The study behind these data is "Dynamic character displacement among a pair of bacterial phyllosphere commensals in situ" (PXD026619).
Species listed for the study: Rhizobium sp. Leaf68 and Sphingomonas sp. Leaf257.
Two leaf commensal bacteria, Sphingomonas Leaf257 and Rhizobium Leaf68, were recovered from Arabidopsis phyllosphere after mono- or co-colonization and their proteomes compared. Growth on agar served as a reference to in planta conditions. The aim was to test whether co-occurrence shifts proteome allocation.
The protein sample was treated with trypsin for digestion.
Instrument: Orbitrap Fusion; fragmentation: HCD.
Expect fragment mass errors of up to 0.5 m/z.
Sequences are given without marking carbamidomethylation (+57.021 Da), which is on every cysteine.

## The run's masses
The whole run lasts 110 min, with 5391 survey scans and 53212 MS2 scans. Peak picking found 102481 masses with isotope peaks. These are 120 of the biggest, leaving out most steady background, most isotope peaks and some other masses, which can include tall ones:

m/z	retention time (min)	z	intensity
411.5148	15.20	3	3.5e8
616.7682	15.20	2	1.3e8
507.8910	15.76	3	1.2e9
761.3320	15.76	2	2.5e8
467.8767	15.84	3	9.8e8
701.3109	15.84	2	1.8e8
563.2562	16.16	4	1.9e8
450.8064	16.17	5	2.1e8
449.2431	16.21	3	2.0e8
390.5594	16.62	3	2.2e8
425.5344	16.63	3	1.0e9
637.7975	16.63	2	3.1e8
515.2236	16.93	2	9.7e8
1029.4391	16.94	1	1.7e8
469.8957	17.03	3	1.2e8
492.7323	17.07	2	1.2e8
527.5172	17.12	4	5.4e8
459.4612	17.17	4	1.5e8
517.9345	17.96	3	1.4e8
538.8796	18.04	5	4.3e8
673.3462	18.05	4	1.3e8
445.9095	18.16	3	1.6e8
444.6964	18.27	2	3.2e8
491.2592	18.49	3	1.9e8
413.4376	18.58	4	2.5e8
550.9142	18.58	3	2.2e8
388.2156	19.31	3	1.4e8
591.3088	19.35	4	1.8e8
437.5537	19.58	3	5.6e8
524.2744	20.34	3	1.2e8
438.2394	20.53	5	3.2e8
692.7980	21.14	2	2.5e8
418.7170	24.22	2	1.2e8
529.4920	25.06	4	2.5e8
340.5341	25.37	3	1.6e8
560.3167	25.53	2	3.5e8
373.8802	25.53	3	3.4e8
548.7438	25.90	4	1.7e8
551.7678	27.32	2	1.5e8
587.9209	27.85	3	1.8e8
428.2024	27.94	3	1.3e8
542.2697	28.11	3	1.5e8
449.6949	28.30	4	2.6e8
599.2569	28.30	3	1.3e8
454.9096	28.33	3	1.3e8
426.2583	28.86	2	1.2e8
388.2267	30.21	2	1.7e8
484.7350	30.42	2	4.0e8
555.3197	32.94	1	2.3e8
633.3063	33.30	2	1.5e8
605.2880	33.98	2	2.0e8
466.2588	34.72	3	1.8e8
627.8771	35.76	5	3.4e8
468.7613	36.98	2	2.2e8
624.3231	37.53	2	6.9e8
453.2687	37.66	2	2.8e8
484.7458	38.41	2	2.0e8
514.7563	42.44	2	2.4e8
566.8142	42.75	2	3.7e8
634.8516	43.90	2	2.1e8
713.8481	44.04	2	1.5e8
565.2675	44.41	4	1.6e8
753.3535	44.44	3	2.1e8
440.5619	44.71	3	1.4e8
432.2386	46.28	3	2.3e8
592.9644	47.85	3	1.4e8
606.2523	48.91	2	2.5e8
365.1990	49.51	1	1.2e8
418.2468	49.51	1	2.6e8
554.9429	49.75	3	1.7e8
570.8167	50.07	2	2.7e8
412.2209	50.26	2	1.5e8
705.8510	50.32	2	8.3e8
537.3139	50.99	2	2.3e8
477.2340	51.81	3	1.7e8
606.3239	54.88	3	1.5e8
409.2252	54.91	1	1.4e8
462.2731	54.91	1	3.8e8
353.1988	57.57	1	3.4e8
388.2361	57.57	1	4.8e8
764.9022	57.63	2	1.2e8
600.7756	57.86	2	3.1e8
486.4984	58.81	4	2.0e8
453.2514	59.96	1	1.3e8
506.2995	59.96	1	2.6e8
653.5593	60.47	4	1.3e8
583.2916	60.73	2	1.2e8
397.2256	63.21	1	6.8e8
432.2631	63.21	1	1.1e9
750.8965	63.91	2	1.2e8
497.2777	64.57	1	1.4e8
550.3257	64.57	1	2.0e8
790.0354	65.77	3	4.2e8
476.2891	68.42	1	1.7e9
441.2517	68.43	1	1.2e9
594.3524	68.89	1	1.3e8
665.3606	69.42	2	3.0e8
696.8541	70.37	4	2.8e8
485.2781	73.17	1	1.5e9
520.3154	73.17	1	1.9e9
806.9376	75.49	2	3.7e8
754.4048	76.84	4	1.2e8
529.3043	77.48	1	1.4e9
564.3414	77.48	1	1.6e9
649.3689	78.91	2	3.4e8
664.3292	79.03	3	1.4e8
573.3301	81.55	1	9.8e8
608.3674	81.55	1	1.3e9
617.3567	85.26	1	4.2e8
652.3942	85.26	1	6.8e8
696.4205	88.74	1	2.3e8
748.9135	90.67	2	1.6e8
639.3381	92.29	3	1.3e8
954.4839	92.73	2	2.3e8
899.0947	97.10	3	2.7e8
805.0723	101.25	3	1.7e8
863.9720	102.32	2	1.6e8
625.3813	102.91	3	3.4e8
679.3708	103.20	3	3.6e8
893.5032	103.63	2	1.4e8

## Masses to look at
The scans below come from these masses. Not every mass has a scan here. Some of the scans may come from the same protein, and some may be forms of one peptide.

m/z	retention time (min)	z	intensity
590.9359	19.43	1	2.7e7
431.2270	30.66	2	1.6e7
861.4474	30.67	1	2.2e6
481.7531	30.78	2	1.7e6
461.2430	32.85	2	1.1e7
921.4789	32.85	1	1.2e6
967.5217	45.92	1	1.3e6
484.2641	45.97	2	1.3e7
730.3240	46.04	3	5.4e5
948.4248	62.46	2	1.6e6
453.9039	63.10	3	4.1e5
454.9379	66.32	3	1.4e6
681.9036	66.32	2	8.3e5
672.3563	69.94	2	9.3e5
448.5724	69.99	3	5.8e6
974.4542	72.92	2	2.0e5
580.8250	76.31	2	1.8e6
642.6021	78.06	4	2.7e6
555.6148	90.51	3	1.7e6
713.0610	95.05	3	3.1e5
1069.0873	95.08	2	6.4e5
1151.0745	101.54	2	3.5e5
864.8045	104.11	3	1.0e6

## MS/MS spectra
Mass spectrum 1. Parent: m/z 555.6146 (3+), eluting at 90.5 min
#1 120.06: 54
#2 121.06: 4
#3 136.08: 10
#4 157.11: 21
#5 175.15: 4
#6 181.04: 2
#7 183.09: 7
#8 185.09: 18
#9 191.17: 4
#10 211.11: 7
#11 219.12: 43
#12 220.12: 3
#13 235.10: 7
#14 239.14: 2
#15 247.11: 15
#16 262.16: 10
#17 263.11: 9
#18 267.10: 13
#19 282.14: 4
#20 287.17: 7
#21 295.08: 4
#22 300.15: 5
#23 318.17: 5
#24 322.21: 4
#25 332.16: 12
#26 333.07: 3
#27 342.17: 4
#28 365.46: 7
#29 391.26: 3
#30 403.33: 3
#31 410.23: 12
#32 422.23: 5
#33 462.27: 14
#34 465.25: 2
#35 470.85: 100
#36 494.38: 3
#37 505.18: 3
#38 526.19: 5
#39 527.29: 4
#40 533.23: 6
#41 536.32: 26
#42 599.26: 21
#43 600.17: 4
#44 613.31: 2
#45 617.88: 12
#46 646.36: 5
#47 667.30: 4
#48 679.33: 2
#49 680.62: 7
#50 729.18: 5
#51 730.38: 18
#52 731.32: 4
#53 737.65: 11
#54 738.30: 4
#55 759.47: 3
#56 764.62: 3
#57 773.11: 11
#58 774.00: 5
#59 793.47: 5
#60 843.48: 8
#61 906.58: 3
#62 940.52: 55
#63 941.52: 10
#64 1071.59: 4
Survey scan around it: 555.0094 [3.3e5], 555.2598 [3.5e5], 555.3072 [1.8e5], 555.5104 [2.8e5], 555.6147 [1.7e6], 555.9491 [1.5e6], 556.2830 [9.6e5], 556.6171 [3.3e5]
Rank 1: LAFVYMPLMHAESR
Match confidence: 0.99
Protein: DUF924 domain-containing protein (N4G62_05260, A0ABU5LNB5, Sphingomonas sanguinis)
Identified fragments: 470.85 -> y8²⁺ | 940.52 -> y8 | 120.06 -> imm. F | 536.32 -> y9²⁺ | 157.11 -> a2 or y1-H2O | 599.26 -> y5 | 185.09 -> b2 | 730.38 -> y6 | 462.27 -> y4 | 332.16 -> b3 | 617.88 -> y10²⁺ | 941.52 -> y8 M+1 | 136.08 -> imm. Y | 262.16 -> y2 | 843.48 -> y7 | 422.23 -> y7²⁺ | 300.15 -> y5²⁺ | 1071.59 -> y9 | 731.32 -> y6 M+1 | 667.30 -> y11²⁺ | 600.17 -> y5 M+1 | 175.15 -> y1 | 391.26 -> y3

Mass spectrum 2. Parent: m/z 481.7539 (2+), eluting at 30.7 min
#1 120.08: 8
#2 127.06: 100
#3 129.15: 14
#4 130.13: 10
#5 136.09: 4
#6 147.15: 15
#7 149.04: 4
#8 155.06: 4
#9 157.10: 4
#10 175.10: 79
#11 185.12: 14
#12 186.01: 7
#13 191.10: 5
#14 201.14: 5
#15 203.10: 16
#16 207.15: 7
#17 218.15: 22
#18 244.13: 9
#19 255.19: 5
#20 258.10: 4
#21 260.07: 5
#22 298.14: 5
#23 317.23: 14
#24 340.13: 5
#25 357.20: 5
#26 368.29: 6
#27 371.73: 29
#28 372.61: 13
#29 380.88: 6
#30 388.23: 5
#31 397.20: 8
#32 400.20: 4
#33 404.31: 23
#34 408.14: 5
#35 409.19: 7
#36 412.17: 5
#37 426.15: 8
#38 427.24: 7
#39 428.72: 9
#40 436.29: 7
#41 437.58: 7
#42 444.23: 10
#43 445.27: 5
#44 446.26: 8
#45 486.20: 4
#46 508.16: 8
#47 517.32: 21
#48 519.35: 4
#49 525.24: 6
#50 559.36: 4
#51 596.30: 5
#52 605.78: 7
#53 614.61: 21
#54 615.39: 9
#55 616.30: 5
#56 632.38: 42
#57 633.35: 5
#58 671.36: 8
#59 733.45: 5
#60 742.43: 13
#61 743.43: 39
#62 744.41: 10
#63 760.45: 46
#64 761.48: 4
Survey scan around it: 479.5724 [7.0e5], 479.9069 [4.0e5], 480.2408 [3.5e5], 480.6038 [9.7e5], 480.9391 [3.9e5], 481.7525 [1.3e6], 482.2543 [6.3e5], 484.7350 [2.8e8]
Rank 1: AMQDLSVAK
Match confidence: 0.99
Protein: DUF924 domain-containing protein (N4G62_05260, A0ABU5LNB5, Sphingomonas sanguinis)
Identified fragments: 175.10 -> a2 | 760.45 -> y7 | 632.38 -> y6 | 743.43 -> y7-NH3 | 371.73 -> y7-H2O²⁺ | 404.31 -> y4 | 218.15 -> y2 | 517.32 -> y5 | 203.10 -> b2 | 147.15 -> y1 | 317.23 -> y3 | 185.12 -> b2-H2O | 129.15 -> y1-H2O | 742.43 -> y7-H2O | 744.41 -> y7-NH3 M+1 | 446.26 -> b4 or y8²⁺ | 633.35 -> y6 M+1 | 201.14 -> y2-NH3 | 761.48 -> y7 M+1 | 559.36 -> b5

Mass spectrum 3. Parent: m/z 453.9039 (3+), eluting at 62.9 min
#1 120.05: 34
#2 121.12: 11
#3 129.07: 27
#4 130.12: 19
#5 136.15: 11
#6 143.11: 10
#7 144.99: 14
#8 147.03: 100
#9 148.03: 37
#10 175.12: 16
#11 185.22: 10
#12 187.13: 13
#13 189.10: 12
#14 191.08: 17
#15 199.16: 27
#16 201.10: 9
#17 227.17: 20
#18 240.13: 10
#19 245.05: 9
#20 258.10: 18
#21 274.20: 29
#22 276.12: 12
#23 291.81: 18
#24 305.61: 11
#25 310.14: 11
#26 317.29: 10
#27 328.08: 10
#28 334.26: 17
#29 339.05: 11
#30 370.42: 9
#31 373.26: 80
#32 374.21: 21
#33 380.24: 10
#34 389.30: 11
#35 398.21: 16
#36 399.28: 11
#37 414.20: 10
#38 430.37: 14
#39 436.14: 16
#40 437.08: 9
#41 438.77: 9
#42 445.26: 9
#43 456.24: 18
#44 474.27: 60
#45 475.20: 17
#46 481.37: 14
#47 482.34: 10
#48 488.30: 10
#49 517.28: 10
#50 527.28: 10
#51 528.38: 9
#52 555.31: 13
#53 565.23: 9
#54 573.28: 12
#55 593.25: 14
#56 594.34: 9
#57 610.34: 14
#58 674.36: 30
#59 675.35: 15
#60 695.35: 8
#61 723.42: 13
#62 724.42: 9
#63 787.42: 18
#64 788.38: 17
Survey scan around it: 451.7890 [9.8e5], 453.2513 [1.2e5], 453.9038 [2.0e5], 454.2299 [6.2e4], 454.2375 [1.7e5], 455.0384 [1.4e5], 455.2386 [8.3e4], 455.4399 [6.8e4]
Rank 1: M[Oxidation]LHFELVTPEK
Match confidence: 0.95
Protein: ATP synthase F0F1 subunit epsilon (atpC, A0A147J4R7, Sphingomonas sanguinis)
Identified fragments: 147.03 -> y1 | 373.26 -> y3 | 474.27 -> y4 | 674.36 -> b5 | 374.21 -> y3 M+1 | 787.42 -> b6 | 456.24 -> y4-H2O | 475.20 -> y4 M+1 | 398.21 -> b3 | 675.35 -> b5 M+1 | 573.28 -> y5 | 276.12 -> y2 | 527.28 -> b4-H2O | 380.24 -> b3-H2O

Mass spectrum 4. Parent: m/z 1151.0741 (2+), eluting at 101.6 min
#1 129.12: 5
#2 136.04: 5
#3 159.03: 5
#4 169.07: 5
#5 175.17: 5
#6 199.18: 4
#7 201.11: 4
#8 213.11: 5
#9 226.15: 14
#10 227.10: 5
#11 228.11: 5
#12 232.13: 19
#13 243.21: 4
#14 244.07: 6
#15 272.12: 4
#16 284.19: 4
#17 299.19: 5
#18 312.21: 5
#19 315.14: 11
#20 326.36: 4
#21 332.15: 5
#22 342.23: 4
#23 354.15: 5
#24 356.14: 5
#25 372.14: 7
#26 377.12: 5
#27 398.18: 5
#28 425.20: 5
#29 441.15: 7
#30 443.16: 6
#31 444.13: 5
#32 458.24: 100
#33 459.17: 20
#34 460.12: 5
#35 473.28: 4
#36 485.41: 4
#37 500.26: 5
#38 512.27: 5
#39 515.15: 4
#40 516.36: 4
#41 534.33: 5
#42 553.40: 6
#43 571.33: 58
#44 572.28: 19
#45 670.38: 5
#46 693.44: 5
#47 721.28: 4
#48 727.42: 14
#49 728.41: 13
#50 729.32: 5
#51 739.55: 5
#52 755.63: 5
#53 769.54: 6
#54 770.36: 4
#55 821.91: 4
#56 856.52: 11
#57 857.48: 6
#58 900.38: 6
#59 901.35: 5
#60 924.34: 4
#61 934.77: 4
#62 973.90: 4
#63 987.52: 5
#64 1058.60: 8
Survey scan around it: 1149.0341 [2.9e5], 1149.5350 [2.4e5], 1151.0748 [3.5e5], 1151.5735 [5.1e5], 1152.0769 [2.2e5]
Rank 1: ATAAQQDTLLTEAMEGVLPEGR
Match confidence: 0.99
Protein: a variant or close relative of Gluconate 2-dehydrogenase subunit 3 family protein (N4G62_07585, A0ABU5LPP7, Sphingomonas sanguinis)
Identified fragments: 458.24 -> y4 | 571.33 -> y5 or b6 | 459.17 -> y4 M+1 | 232.13 -> y2 | 727.42 -> y7 | 226.15 -> b3-H2O | 856.52 -> y8 | 315.14 -> b4 | 1058.60 -> y10 | 244.07 -> b3 | 900.38 -> b9 | 443.16 -> b5 | 857.48 -> y8 M+1 | 175.17 -> y1 | 987.52 -> y9 | 425.20 -> b5-H2O | 670.38 -> y6

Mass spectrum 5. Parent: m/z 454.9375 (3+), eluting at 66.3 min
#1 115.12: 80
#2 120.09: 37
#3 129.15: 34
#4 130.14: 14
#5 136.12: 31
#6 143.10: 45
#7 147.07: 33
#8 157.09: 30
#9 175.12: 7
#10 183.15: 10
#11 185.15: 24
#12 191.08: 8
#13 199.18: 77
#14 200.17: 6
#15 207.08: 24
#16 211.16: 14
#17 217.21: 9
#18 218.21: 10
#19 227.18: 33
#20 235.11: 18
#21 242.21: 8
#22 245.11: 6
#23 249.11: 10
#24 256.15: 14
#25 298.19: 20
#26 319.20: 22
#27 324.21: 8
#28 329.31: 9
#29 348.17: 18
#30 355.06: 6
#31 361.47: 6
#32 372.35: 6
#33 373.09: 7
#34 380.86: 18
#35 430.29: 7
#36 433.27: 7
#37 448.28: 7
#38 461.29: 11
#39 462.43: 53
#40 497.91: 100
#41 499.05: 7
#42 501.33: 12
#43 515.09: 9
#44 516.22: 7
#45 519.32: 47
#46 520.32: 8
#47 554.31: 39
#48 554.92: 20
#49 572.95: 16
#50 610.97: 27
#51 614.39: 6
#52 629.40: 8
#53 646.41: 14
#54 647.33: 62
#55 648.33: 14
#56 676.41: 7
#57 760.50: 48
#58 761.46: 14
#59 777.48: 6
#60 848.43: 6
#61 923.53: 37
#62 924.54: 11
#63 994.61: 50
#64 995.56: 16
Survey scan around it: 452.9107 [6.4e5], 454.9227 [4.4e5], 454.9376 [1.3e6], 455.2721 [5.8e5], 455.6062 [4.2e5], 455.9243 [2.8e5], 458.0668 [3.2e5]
Rank 1: AALIAYLKAETAK
Match confidence: 0.99
Protein: C-type cytochrome (N4G62_07610, A0ABU5LPN6, Sphingomonas sanguinis)
Identified fragments: 497.91 -> y9²⁺ | 115.12 -> a2 | 647.33 -> y6 | 462.43 -> y8²⁺ | 994.61 -> y9 | 760.50 -> y7 | 519.32 -> y5 | 143.10 -> b2 | 554.31 -> y10²⁺ | 923.53 -> y8 | 129.15 -> y1-H2O | 147.07 -> y1 | 136.12 -> imm. Y | 610.97 -> y11²⁺ | 185.15 -> b4²⁺ | 319.20 -> y3 | 380.86 -> y7²⁺ | 995.56 -> y9 M+1 | 648.33 -> y6 M+1 | 761.46 -> y7 M+1 | 256.15 -> b3 | 646.41 -> y12²⁺ | 501.33 -> y5-H2O | 924.54 -> y8 M+1 | 218.21 -> y2 | 324.21 -> y6²⁺ | 520.32 -> y5 M+1 | 629.40 -> y6-H2O | 430.29 -> y4-H2O | 448.28 -> y4

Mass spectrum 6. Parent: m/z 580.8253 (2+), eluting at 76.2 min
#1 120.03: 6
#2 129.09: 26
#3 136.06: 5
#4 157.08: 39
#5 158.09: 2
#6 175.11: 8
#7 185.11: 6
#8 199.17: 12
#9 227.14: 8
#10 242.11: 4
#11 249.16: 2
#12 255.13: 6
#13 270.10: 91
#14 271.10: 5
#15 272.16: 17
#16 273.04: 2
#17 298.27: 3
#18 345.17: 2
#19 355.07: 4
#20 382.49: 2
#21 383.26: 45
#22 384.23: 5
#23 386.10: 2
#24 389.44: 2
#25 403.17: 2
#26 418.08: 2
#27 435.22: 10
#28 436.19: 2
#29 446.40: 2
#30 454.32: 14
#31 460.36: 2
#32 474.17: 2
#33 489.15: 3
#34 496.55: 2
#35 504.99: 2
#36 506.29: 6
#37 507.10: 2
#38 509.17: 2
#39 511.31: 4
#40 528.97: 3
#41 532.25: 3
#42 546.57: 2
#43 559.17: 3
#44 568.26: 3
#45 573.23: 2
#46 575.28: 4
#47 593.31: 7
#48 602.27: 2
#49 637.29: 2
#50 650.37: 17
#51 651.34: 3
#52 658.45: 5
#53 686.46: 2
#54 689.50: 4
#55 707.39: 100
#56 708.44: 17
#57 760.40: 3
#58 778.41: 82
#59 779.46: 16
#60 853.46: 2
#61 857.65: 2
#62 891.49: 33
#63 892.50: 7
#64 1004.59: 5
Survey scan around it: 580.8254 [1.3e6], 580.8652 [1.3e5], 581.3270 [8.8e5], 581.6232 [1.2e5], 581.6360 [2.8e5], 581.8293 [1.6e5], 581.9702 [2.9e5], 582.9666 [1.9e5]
Rank 1: RLLAAAMMQR
Match confidence: 0.60
Also possible: other (confidence 0.40)
Protein: Adenylate cyclase (GGE66_003117, A0A7W9ZSR8, Rhizobium leguminosarum), if the peptide is right
Identified fragments: 707.39 -> y6 | 270.10 -> b2 | 778.41 -> y7 | 383.26 -> b3 | 157.08 -> y1-H2O | 891.49 -> y8 | 129.09 -> a1 | 708.44 -> y6 M+1 | 779.46 -> y7 M+1 | 454.32 -> b4 | 175.11 -> y1 | 892.50 -> y8 M+1 | 1004.59 -> y9 | 384.23 -> b3 M+1 | 760.40 -> y7-H2O

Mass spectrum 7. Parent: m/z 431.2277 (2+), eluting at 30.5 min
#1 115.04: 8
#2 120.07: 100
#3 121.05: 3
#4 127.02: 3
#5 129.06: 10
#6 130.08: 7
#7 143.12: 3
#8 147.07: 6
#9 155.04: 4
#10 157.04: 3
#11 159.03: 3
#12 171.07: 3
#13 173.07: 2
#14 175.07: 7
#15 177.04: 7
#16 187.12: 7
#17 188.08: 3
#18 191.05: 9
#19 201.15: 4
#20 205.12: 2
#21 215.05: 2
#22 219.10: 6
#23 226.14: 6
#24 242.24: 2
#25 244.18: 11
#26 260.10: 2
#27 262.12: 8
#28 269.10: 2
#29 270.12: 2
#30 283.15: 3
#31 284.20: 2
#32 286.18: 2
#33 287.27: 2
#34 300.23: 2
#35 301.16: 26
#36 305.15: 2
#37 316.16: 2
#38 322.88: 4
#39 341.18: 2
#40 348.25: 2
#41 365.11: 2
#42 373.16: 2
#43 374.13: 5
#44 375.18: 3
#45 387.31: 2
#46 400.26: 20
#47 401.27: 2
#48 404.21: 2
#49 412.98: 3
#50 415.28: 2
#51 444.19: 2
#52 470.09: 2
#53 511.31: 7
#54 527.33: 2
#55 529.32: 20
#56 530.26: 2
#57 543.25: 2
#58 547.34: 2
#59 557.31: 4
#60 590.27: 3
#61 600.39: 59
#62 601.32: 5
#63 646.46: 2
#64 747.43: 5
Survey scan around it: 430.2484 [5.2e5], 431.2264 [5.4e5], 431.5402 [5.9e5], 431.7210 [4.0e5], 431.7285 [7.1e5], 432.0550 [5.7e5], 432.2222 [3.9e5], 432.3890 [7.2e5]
Rank 1: GGFAEVGPK
Match confidence: 0.99
Protein: ATP synthase F0F1 subunit epsilon (atpC, A0A147J4R7, Sphingomonas sanguinis)
Identified fragments: 120.07 -> imm. F | 600.39 -> y6 | 301.16 -> y3 | 529.32 -> y5 | 400.26 -> y4 | 244.18 -> y2 | 129.06 -> y1-H2O | 115.04 -> b2 | 262.12 -> b3 | 511.31 -> y5-H2O | 147.07 -> y1 | 226.14 -> y2-H2O | 747.43 -> y7 | 601.32 -> y6 M+1 | 590.27 -> a7 | 283.15 -> y3-H2O | 305.15 -> a4 | 543.25 -> b6-H2O | 530.26 -> y5 M+1 | 401.27 -> y4 M+1

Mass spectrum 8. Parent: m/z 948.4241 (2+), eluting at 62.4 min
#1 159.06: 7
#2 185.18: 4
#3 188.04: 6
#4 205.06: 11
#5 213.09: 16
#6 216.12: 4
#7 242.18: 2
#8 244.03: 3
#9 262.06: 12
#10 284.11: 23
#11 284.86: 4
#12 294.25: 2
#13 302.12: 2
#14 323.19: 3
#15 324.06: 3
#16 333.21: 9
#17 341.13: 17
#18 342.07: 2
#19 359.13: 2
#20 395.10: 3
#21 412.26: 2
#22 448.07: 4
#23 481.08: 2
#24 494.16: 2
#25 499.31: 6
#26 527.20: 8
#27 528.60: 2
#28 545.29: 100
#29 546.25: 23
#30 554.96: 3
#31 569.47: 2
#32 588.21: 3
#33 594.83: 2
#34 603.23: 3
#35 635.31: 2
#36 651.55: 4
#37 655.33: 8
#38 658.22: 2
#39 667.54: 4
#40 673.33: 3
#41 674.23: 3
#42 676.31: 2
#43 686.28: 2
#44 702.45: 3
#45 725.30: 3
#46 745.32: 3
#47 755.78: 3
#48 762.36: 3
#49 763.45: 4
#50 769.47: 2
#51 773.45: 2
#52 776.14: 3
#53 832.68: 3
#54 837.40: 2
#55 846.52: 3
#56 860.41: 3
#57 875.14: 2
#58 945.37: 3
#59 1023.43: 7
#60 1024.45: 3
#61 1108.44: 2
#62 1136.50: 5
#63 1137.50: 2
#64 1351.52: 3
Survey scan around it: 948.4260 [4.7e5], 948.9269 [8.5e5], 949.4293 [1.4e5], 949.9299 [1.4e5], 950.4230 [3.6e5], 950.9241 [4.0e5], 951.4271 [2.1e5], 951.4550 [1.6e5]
Rank 1: ASTEAERDYLSQPDAGW
Match confidence: 0.99
Protein: DUF924 domain-containing protein (N4G62_05260, A0ABU5LNB5, Sphingomonas sanguinis)
Identified fragments: 545.29 -> y5 | 546.25 -> y5 M+1 | 262.06 -> y2 | 205.06 -> y1 | 333.21 -> y3 | 527.20 -> y5-H2O | 655.33 -> y6-H2O | 1023.43 -> b9 | 188.04 -> y1-NH3 | 1136.50 -> b10 | 448.07 -> y4 | 1351.52 -> b12 | 673.33 -> y6 | 860.41 -> b8 | 244.03 -> y2-H2O | 1024.45 -> b9 M+1 | 745.32 -> b7 | 1137.50 -> b10 M+1 | 242.18 -> b3-H2O

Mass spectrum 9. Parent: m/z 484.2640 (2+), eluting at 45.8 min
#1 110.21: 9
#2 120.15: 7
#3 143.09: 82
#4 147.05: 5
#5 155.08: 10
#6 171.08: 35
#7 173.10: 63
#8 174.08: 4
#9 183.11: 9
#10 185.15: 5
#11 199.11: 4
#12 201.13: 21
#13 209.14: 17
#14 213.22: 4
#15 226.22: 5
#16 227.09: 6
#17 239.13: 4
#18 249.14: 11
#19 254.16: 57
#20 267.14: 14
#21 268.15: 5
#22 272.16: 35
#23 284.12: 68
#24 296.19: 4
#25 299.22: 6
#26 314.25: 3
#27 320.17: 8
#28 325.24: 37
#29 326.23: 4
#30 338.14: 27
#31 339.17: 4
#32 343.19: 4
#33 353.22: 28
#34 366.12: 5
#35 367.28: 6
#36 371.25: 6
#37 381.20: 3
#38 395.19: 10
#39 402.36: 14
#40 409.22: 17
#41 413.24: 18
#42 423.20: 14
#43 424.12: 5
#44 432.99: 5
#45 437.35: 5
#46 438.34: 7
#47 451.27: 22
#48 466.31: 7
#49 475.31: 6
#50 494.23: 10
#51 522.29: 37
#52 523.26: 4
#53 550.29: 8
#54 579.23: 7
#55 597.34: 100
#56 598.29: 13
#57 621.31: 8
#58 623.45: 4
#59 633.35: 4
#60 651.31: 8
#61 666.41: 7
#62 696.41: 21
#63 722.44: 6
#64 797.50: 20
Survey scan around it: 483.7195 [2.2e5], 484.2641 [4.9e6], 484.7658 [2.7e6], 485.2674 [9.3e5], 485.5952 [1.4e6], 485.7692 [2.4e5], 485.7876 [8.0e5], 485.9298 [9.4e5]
Rank 1: GLTVLAEHAG
Match confidence: 0.90
Protein: ATP synthase F0F1 subunit epsilon (atpC, A0A147J4R7, Sphingomonas sanguinis)
Identified fragments: 597.34 -> y6 | 143.09 -> a2 | 284.12 -> y3 | 254.16 -> b3-H2O | 171.08 -> b2 | 272.16 -> b3 | 353.22 -> b4-H2O | 696.41 -> y7 | 797.50 -> y8 | 413.24 -> y4 | 267.14 -> y3-NH3 | 598.29 -> y6 M+1 | 395.19 -> y4-H2O | 110.21 -> imm. H | 579.23 -> y6-H2O | 666.41 -> b7-H2O | 475.31 -> prec-H2O²⁺ | 371.25 -> b4 | 299.22 -> y6²⁺ | 147.05 -> y2 | 343.19 -> a4

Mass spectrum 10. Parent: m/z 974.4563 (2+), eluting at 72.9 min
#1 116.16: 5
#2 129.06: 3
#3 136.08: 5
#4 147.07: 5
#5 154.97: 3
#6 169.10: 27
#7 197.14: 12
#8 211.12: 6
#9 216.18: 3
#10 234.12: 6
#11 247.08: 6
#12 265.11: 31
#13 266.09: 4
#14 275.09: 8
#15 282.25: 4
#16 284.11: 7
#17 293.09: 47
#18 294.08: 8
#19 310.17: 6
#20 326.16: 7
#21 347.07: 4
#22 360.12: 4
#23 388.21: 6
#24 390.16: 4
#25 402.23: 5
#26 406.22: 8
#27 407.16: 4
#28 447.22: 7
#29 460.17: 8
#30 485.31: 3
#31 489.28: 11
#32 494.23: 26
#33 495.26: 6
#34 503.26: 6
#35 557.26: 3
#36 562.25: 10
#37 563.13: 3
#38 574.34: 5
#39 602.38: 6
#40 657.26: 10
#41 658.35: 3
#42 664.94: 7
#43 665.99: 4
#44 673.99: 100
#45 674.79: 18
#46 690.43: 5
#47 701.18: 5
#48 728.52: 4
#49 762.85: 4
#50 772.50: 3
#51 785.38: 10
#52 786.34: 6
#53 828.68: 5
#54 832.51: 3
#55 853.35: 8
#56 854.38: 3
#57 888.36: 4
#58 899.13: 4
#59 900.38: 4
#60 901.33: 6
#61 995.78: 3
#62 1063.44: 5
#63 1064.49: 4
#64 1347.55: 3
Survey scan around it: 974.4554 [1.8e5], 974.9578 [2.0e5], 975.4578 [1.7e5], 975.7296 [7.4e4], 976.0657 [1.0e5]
Rank 1: EYLPVPGEYDGAYPYSK
Match confidence: 0.99
Protein: Gluconate 2-dehydrogenase subunit 3 family protein (N4G62_07585, A0ABU5LPP7, Sphingomonas sanguinis)
Identified fragments: 673.99 -> y12²⁺ | 293.09 -> b2 | 265.11 -> a2 | 494.23 -> y4 | 785.38 -> y7 | 657.26 -> y5 | 275.09 -> b2-H2O | 406.22 -> b3 | 234.12 -> y2 | 388.21 -> b3-H2O | 786.34 -> y7 M+1 | 495.26 -> y4 M+1 | 602.38 -> b5 | 503.26 -> b4 | 1063.44 -> y9 | 136.08 -> imm. Y | 147.07 -> y1 | 574.34 -> a5 | 900.38 -> y8 | 1064.49 -> y9 M+1 | 129.06 -> y1-H2O | 658.35 -> y5 M+1 | 485.31 -> b4-H2O | 216.18 -> y2-H2O

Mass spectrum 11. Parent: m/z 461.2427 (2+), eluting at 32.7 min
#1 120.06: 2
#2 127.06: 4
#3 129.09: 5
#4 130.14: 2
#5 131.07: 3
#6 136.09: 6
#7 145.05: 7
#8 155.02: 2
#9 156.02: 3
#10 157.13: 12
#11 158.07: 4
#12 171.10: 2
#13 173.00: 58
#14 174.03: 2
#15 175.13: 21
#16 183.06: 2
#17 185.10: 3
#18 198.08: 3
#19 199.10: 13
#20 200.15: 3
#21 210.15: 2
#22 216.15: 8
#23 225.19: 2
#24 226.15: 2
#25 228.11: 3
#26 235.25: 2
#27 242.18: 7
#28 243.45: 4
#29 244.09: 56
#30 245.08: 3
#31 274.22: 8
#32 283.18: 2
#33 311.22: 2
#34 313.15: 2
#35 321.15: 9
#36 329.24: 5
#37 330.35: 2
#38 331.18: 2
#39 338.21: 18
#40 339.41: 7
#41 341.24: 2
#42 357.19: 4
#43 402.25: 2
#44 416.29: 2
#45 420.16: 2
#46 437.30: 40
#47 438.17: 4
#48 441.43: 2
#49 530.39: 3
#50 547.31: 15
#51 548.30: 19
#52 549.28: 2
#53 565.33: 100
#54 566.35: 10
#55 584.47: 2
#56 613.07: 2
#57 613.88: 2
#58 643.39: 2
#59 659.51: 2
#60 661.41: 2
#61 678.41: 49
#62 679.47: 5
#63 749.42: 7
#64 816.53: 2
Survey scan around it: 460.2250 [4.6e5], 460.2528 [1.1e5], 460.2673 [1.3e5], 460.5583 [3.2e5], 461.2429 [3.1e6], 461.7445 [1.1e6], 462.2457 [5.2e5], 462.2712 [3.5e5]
Rank 1: DGAIQVYR
Match confidence: 0.99
Protein: ATP synthase F0F1 subunit epsilon (atpC, A0A147J4R7, Sphingomonas sanguinis)
Identified fragments: 565.33 -> y4 | 173.00 -> b2 | 244.09 -> b3 | 678.41 -> y5 | 437.30 -> y3 | 175.13 -> y1 | 548.30 -> y4-NH3 | 338.21 -> y2 | 547.31 -> y4-H2O | 157.13 -> y1-H2O | 321.15 -> y2-NH3 | 216.15 -> a3 | 145.05 -> a2 | 749.42 -> y6 | 136.09 -> imm. Y | 679.47 -> y5 M+1 | 329.24 -> a4 | 438.17 -> y3 M+1 | 357.19 -> b4 | 420.16 -> y3-NH3 | 661.41 -> y5-NH3 | 549.28 -> y4-NH3 M+1

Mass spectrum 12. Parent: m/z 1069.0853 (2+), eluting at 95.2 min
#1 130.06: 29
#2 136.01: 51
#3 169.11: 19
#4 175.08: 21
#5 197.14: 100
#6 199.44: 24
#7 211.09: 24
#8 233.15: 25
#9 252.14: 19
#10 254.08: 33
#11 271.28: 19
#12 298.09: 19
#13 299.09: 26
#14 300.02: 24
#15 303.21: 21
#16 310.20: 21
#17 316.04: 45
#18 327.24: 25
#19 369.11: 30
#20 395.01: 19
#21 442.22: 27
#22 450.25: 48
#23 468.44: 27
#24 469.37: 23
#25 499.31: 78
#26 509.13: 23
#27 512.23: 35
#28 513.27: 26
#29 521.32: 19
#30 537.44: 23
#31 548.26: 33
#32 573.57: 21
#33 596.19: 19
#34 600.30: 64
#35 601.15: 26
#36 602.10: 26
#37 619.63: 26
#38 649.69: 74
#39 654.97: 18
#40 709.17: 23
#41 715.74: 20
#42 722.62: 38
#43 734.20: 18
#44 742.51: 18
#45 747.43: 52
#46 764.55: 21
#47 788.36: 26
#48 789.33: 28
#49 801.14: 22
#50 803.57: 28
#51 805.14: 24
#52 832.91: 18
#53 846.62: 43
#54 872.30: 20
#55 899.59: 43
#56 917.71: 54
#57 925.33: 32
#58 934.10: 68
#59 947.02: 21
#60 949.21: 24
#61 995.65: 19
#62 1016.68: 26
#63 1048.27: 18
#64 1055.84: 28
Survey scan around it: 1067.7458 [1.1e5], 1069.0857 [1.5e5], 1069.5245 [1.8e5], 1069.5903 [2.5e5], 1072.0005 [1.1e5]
Rank 1: GTIPVISDGPPSVAVFTPVQR
Match confidence: 0.99
Protein: Gluconate 2-dehydrogenase subunit 3 family protein (N4G62_07585, A0ABU5LPP7, Sphingomonas sanguinis)
Identified fragments: 499.31 -> y4 | 649.69 -> y12²⁺ | 600.30 -> y5 | 917.71 -> y8 | 747.43 -> y6 | 450.25 -> b5-H2O | 846.62 -> y7 | 254.08 -> b3-H2O | 369.11 -> b4 | 468.44 -> b5 | 601.15 -> y5 M+1 | 1016.68 -> y9 | 303.21 -> y2 | 175.08 -> y1

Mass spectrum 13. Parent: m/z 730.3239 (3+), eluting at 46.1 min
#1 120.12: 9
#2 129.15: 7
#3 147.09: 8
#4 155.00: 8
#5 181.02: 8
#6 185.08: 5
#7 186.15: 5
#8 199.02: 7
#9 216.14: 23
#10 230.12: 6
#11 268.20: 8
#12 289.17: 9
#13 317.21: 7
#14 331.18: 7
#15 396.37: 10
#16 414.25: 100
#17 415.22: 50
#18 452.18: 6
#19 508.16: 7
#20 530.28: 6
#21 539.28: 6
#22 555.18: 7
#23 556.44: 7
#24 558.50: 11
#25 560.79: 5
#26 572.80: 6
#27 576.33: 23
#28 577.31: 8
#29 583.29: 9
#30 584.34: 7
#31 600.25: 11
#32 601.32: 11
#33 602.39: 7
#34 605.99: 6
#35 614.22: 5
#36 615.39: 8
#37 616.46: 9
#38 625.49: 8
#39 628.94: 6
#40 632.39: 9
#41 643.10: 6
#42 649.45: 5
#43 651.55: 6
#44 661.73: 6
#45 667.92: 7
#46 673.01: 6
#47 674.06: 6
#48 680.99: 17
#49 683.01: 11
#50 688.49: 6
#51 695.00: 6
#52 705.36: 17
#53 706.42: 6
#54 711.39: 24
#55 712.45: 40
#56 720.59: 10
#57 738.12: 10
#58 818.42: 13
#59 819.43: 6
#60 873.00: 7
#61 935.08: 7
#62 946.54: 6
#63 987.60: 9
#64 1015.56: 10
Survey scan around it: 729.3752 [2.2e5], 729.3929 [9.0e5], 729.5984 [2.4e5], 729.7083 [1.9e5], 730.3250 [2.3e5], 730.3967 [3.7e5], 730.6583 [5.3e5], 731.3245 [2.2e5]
Rank 1: unknown

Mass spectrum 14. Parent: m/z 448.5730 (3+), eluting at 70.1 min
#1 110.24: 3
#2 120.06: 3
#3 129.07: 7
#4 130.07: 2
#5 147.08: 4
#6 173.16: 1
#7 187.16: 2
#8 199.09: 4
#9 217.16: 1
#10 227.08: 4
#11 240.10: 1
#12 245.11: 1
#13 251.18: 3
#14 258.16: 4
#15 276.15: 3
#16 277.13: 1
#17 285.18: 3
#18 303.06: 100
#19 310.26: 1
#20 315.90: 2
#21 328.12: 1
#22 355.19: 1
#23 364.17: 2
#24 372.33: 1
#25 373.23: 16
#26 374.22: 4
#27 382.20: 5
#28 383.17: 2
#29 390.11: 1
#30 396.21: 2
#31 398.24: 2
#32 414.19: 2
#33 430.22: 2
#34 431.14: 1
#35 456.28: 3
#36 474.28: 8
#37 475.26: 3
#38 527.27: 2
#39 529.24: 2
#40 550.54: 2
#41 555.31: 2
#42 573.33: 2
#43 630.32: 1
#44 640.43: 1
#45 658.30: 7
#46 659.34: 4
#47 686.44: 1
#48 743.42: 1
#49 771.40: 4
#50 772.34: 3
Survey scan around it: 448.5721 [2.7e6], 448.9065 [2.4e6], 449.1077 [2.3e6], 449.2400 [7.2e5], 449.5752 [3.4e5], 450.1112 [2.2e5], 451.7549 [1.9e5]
Against scan 3, this peptide measures about 15.99 Da lighter. The peaks in common include that scan's y1, y2, y3, y4 and y5. Shifted by that mass: scan 3's b3 to 382.20, b5 to 658.30, b6 to 771.40.
Rank 1: MLHFELVTPEK
Match confidence: 0.99
Protein: ATP synthase F0F1 subunit epsilon (atpC, A0A147J4R7, Sphingomonas sanguinis)
Identified fragments: 373.23 -> y3 | 474.28 -> y4 | 658.30 -> b5 | 129.07 -> y1-H2O | 382.20 -> b3 | 227.08 -> b2-H2O | 771.40 -> b6 | 147.08 -> y1 | 659.34 -> b5 M+1 | 258.16 -> y2-H2O | 374.22 -> y3 M+1 | 475.26 -> y4 M+1 | 120.06 -> imm. F | 276.15 -> y2 | 456.28 -> y4-H2O | 555.31 -> y5-H2O | 573.33 -> y5 | 686.44 -> y6

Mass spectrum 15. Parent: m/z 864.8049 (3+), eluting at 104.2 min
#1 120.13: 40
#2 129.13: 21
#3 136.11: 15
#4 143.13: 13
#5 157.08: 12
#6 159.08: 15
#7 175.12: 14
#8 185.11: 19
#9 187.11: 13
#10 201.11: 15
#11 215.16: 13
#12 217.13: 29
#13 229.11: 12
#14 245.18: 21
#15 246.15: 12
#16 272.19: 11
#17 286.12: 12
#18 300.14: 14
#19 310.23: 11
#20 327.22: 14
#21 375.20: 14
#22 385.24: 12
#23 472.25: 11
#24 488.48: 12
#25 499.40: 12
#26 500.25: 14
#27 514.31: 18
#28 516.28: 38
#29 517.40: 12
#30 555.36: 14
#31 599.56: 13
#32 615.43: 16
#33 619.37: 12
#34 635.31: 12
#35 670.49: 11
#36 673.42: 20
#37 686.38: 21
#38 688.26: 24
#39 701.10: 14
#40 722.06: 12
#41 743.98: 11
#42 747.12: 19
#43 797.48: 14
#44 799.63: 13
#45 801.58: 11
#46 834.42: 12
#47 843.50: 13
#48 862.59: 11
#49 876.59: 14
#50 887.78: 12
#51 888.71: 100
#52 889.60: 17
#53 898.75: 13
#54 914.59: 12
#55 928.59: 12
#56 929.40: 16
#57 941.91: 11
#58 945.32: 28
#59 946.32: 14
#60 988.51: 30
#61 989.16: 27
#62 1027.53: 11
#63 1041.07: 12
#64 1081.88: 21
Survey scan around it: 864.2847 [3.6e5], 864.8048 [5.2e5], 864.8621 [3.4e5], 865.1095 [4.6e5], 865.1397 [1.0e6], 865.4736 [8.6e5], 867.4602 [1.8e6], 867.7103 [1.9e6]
Rank 1: MLADWSLPADRVPIIAGLNAIEAR
Match confidence: 0.99
Protein: Gluconate 2-dehydrogenase subunit 3 family protein (N4G62_07585, A0ABU5LPP7, Sphingomonas sanguinis)
Identified fragments: 888.71 -> y17²⁺ | 988.51 -> y19²⁺ | 217.13 -> a2 | 945.32 -> y18²⁺ | 686.38 -> b6-H2O | 1081.88 -> y20²⁺ | 245.18 -> b2 | 673.42 -> y6 | 747.12 -> y14²⁺ | 159.08 -> imm. W | 175.12 -> y1 | 375.20 -> y3 | 843.50 -> y8 | 619.37 -> y12²⁺ | 914.59 -> y9 | 488.48 -> y4 | 157.08 -> y1-H2O | 229.11 -> y2-NH3 | 1027.53 -> y10

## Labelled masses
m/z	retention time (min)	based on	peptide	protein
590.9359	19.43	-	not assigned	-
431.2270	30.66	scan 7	GGFAEVGPK	atpC
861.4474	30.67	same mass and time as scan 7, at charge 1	GGFAEVGPK	atpC
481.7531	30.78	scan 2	AMQDLSVAK	DUF924 domain-containing protein (A0ABU5LNB5)
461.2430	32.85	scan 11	DGAIQVYR	atpC
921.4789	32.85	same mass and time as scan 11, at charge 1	DGAIQVYR	atpC
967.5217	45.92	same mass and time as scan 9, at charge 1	GLTVLAEHAG	atpC
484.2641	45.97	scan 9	GLTVLAEHAG	atpC
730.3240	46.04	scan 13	not assigned	-
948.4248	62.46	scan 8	ASTEAERDYLSQPDAGW	DUF924 domain-containing protein (A0ABU5LNB5)
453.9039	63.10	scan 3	M[Oxidation]LHFELVTPEK	atpC
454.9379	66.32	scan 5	AALIAYLKAETAK	C-type cytochrome (A0ABU5LPN6)
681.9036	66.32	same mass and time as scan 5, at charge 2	AALIAYLKAETAK	C-type cytochrome (A0ABU5LPN6)
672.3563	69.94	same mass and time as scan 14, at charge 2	MLHFELVTPEK	atpC
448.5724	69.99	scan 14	MLHFELVTPEK	atpC
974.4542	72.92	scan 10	EYLPVPGEYDGAYPYSK	Gluconate 2-dehydrogenase subunit 3 family protein (A0ABU5LPP7)
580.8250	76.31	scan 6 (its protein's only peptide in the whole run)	RLLAAAMMQR (uncertain)	Adenylate cyclase (A0A7W9ZSR8), if the peptide is right (rests on one peptide)
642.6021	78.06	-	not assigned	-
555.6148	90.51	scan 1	LAFVYMPLMHAESR	DUF924 domain-containing protein (A0ABU5LNB5)
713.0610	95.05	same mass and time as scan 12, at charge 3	GTIPVISDGPPSVAVFTPVQR	Gluconate 2-dehydrogenase subunit 3 family protein (A0ABU5LPP7)
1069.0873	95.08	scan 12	GTIPVISDGPPSVAVFTPVQR	Gluconate 2-dehydrogenase subunit 3 family protein (A0ABU5LPP7)
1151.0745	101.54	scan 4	ATAAQQDTLLTEAMEGVLPEGR	a variant or close relative of Gluconate 2-dehydrogenase subunit 3 family protein (A0ABU5LPP7)
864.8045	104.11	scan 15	MLADWSLPADRVPIIAGLNAIEAR	Gluconate 2-dehydrogenase subunit 3 family protein (A0ABU5LPP7)

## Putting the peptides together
- Scans 1, 2 and 8: 3 peptides of DUF924 domain-containing protein (N4G62_05260, A0ABU5LNB5, Sphingomonas sanguinis). These scans cover residues 117-139 and 175-191 of its 191 residues.
- Scans 3, 7, 9, 11 and 14: 4 peptides of ATP synthase F0F1 subunit epsilon (atpC, A0A147J4R7, Sphingomonas sanguinis). These scans cover residues 1-11, 45-52 and 65-83 of its 83 residues.
- Scans 4, 10, 12 and 15: 4 peptides of Gluconate 2-dehydrogenase subunit 3 family protein (N4G62_07585, A0ABU5LPP7, Sphingomonas sanguinis) or of its close relatives.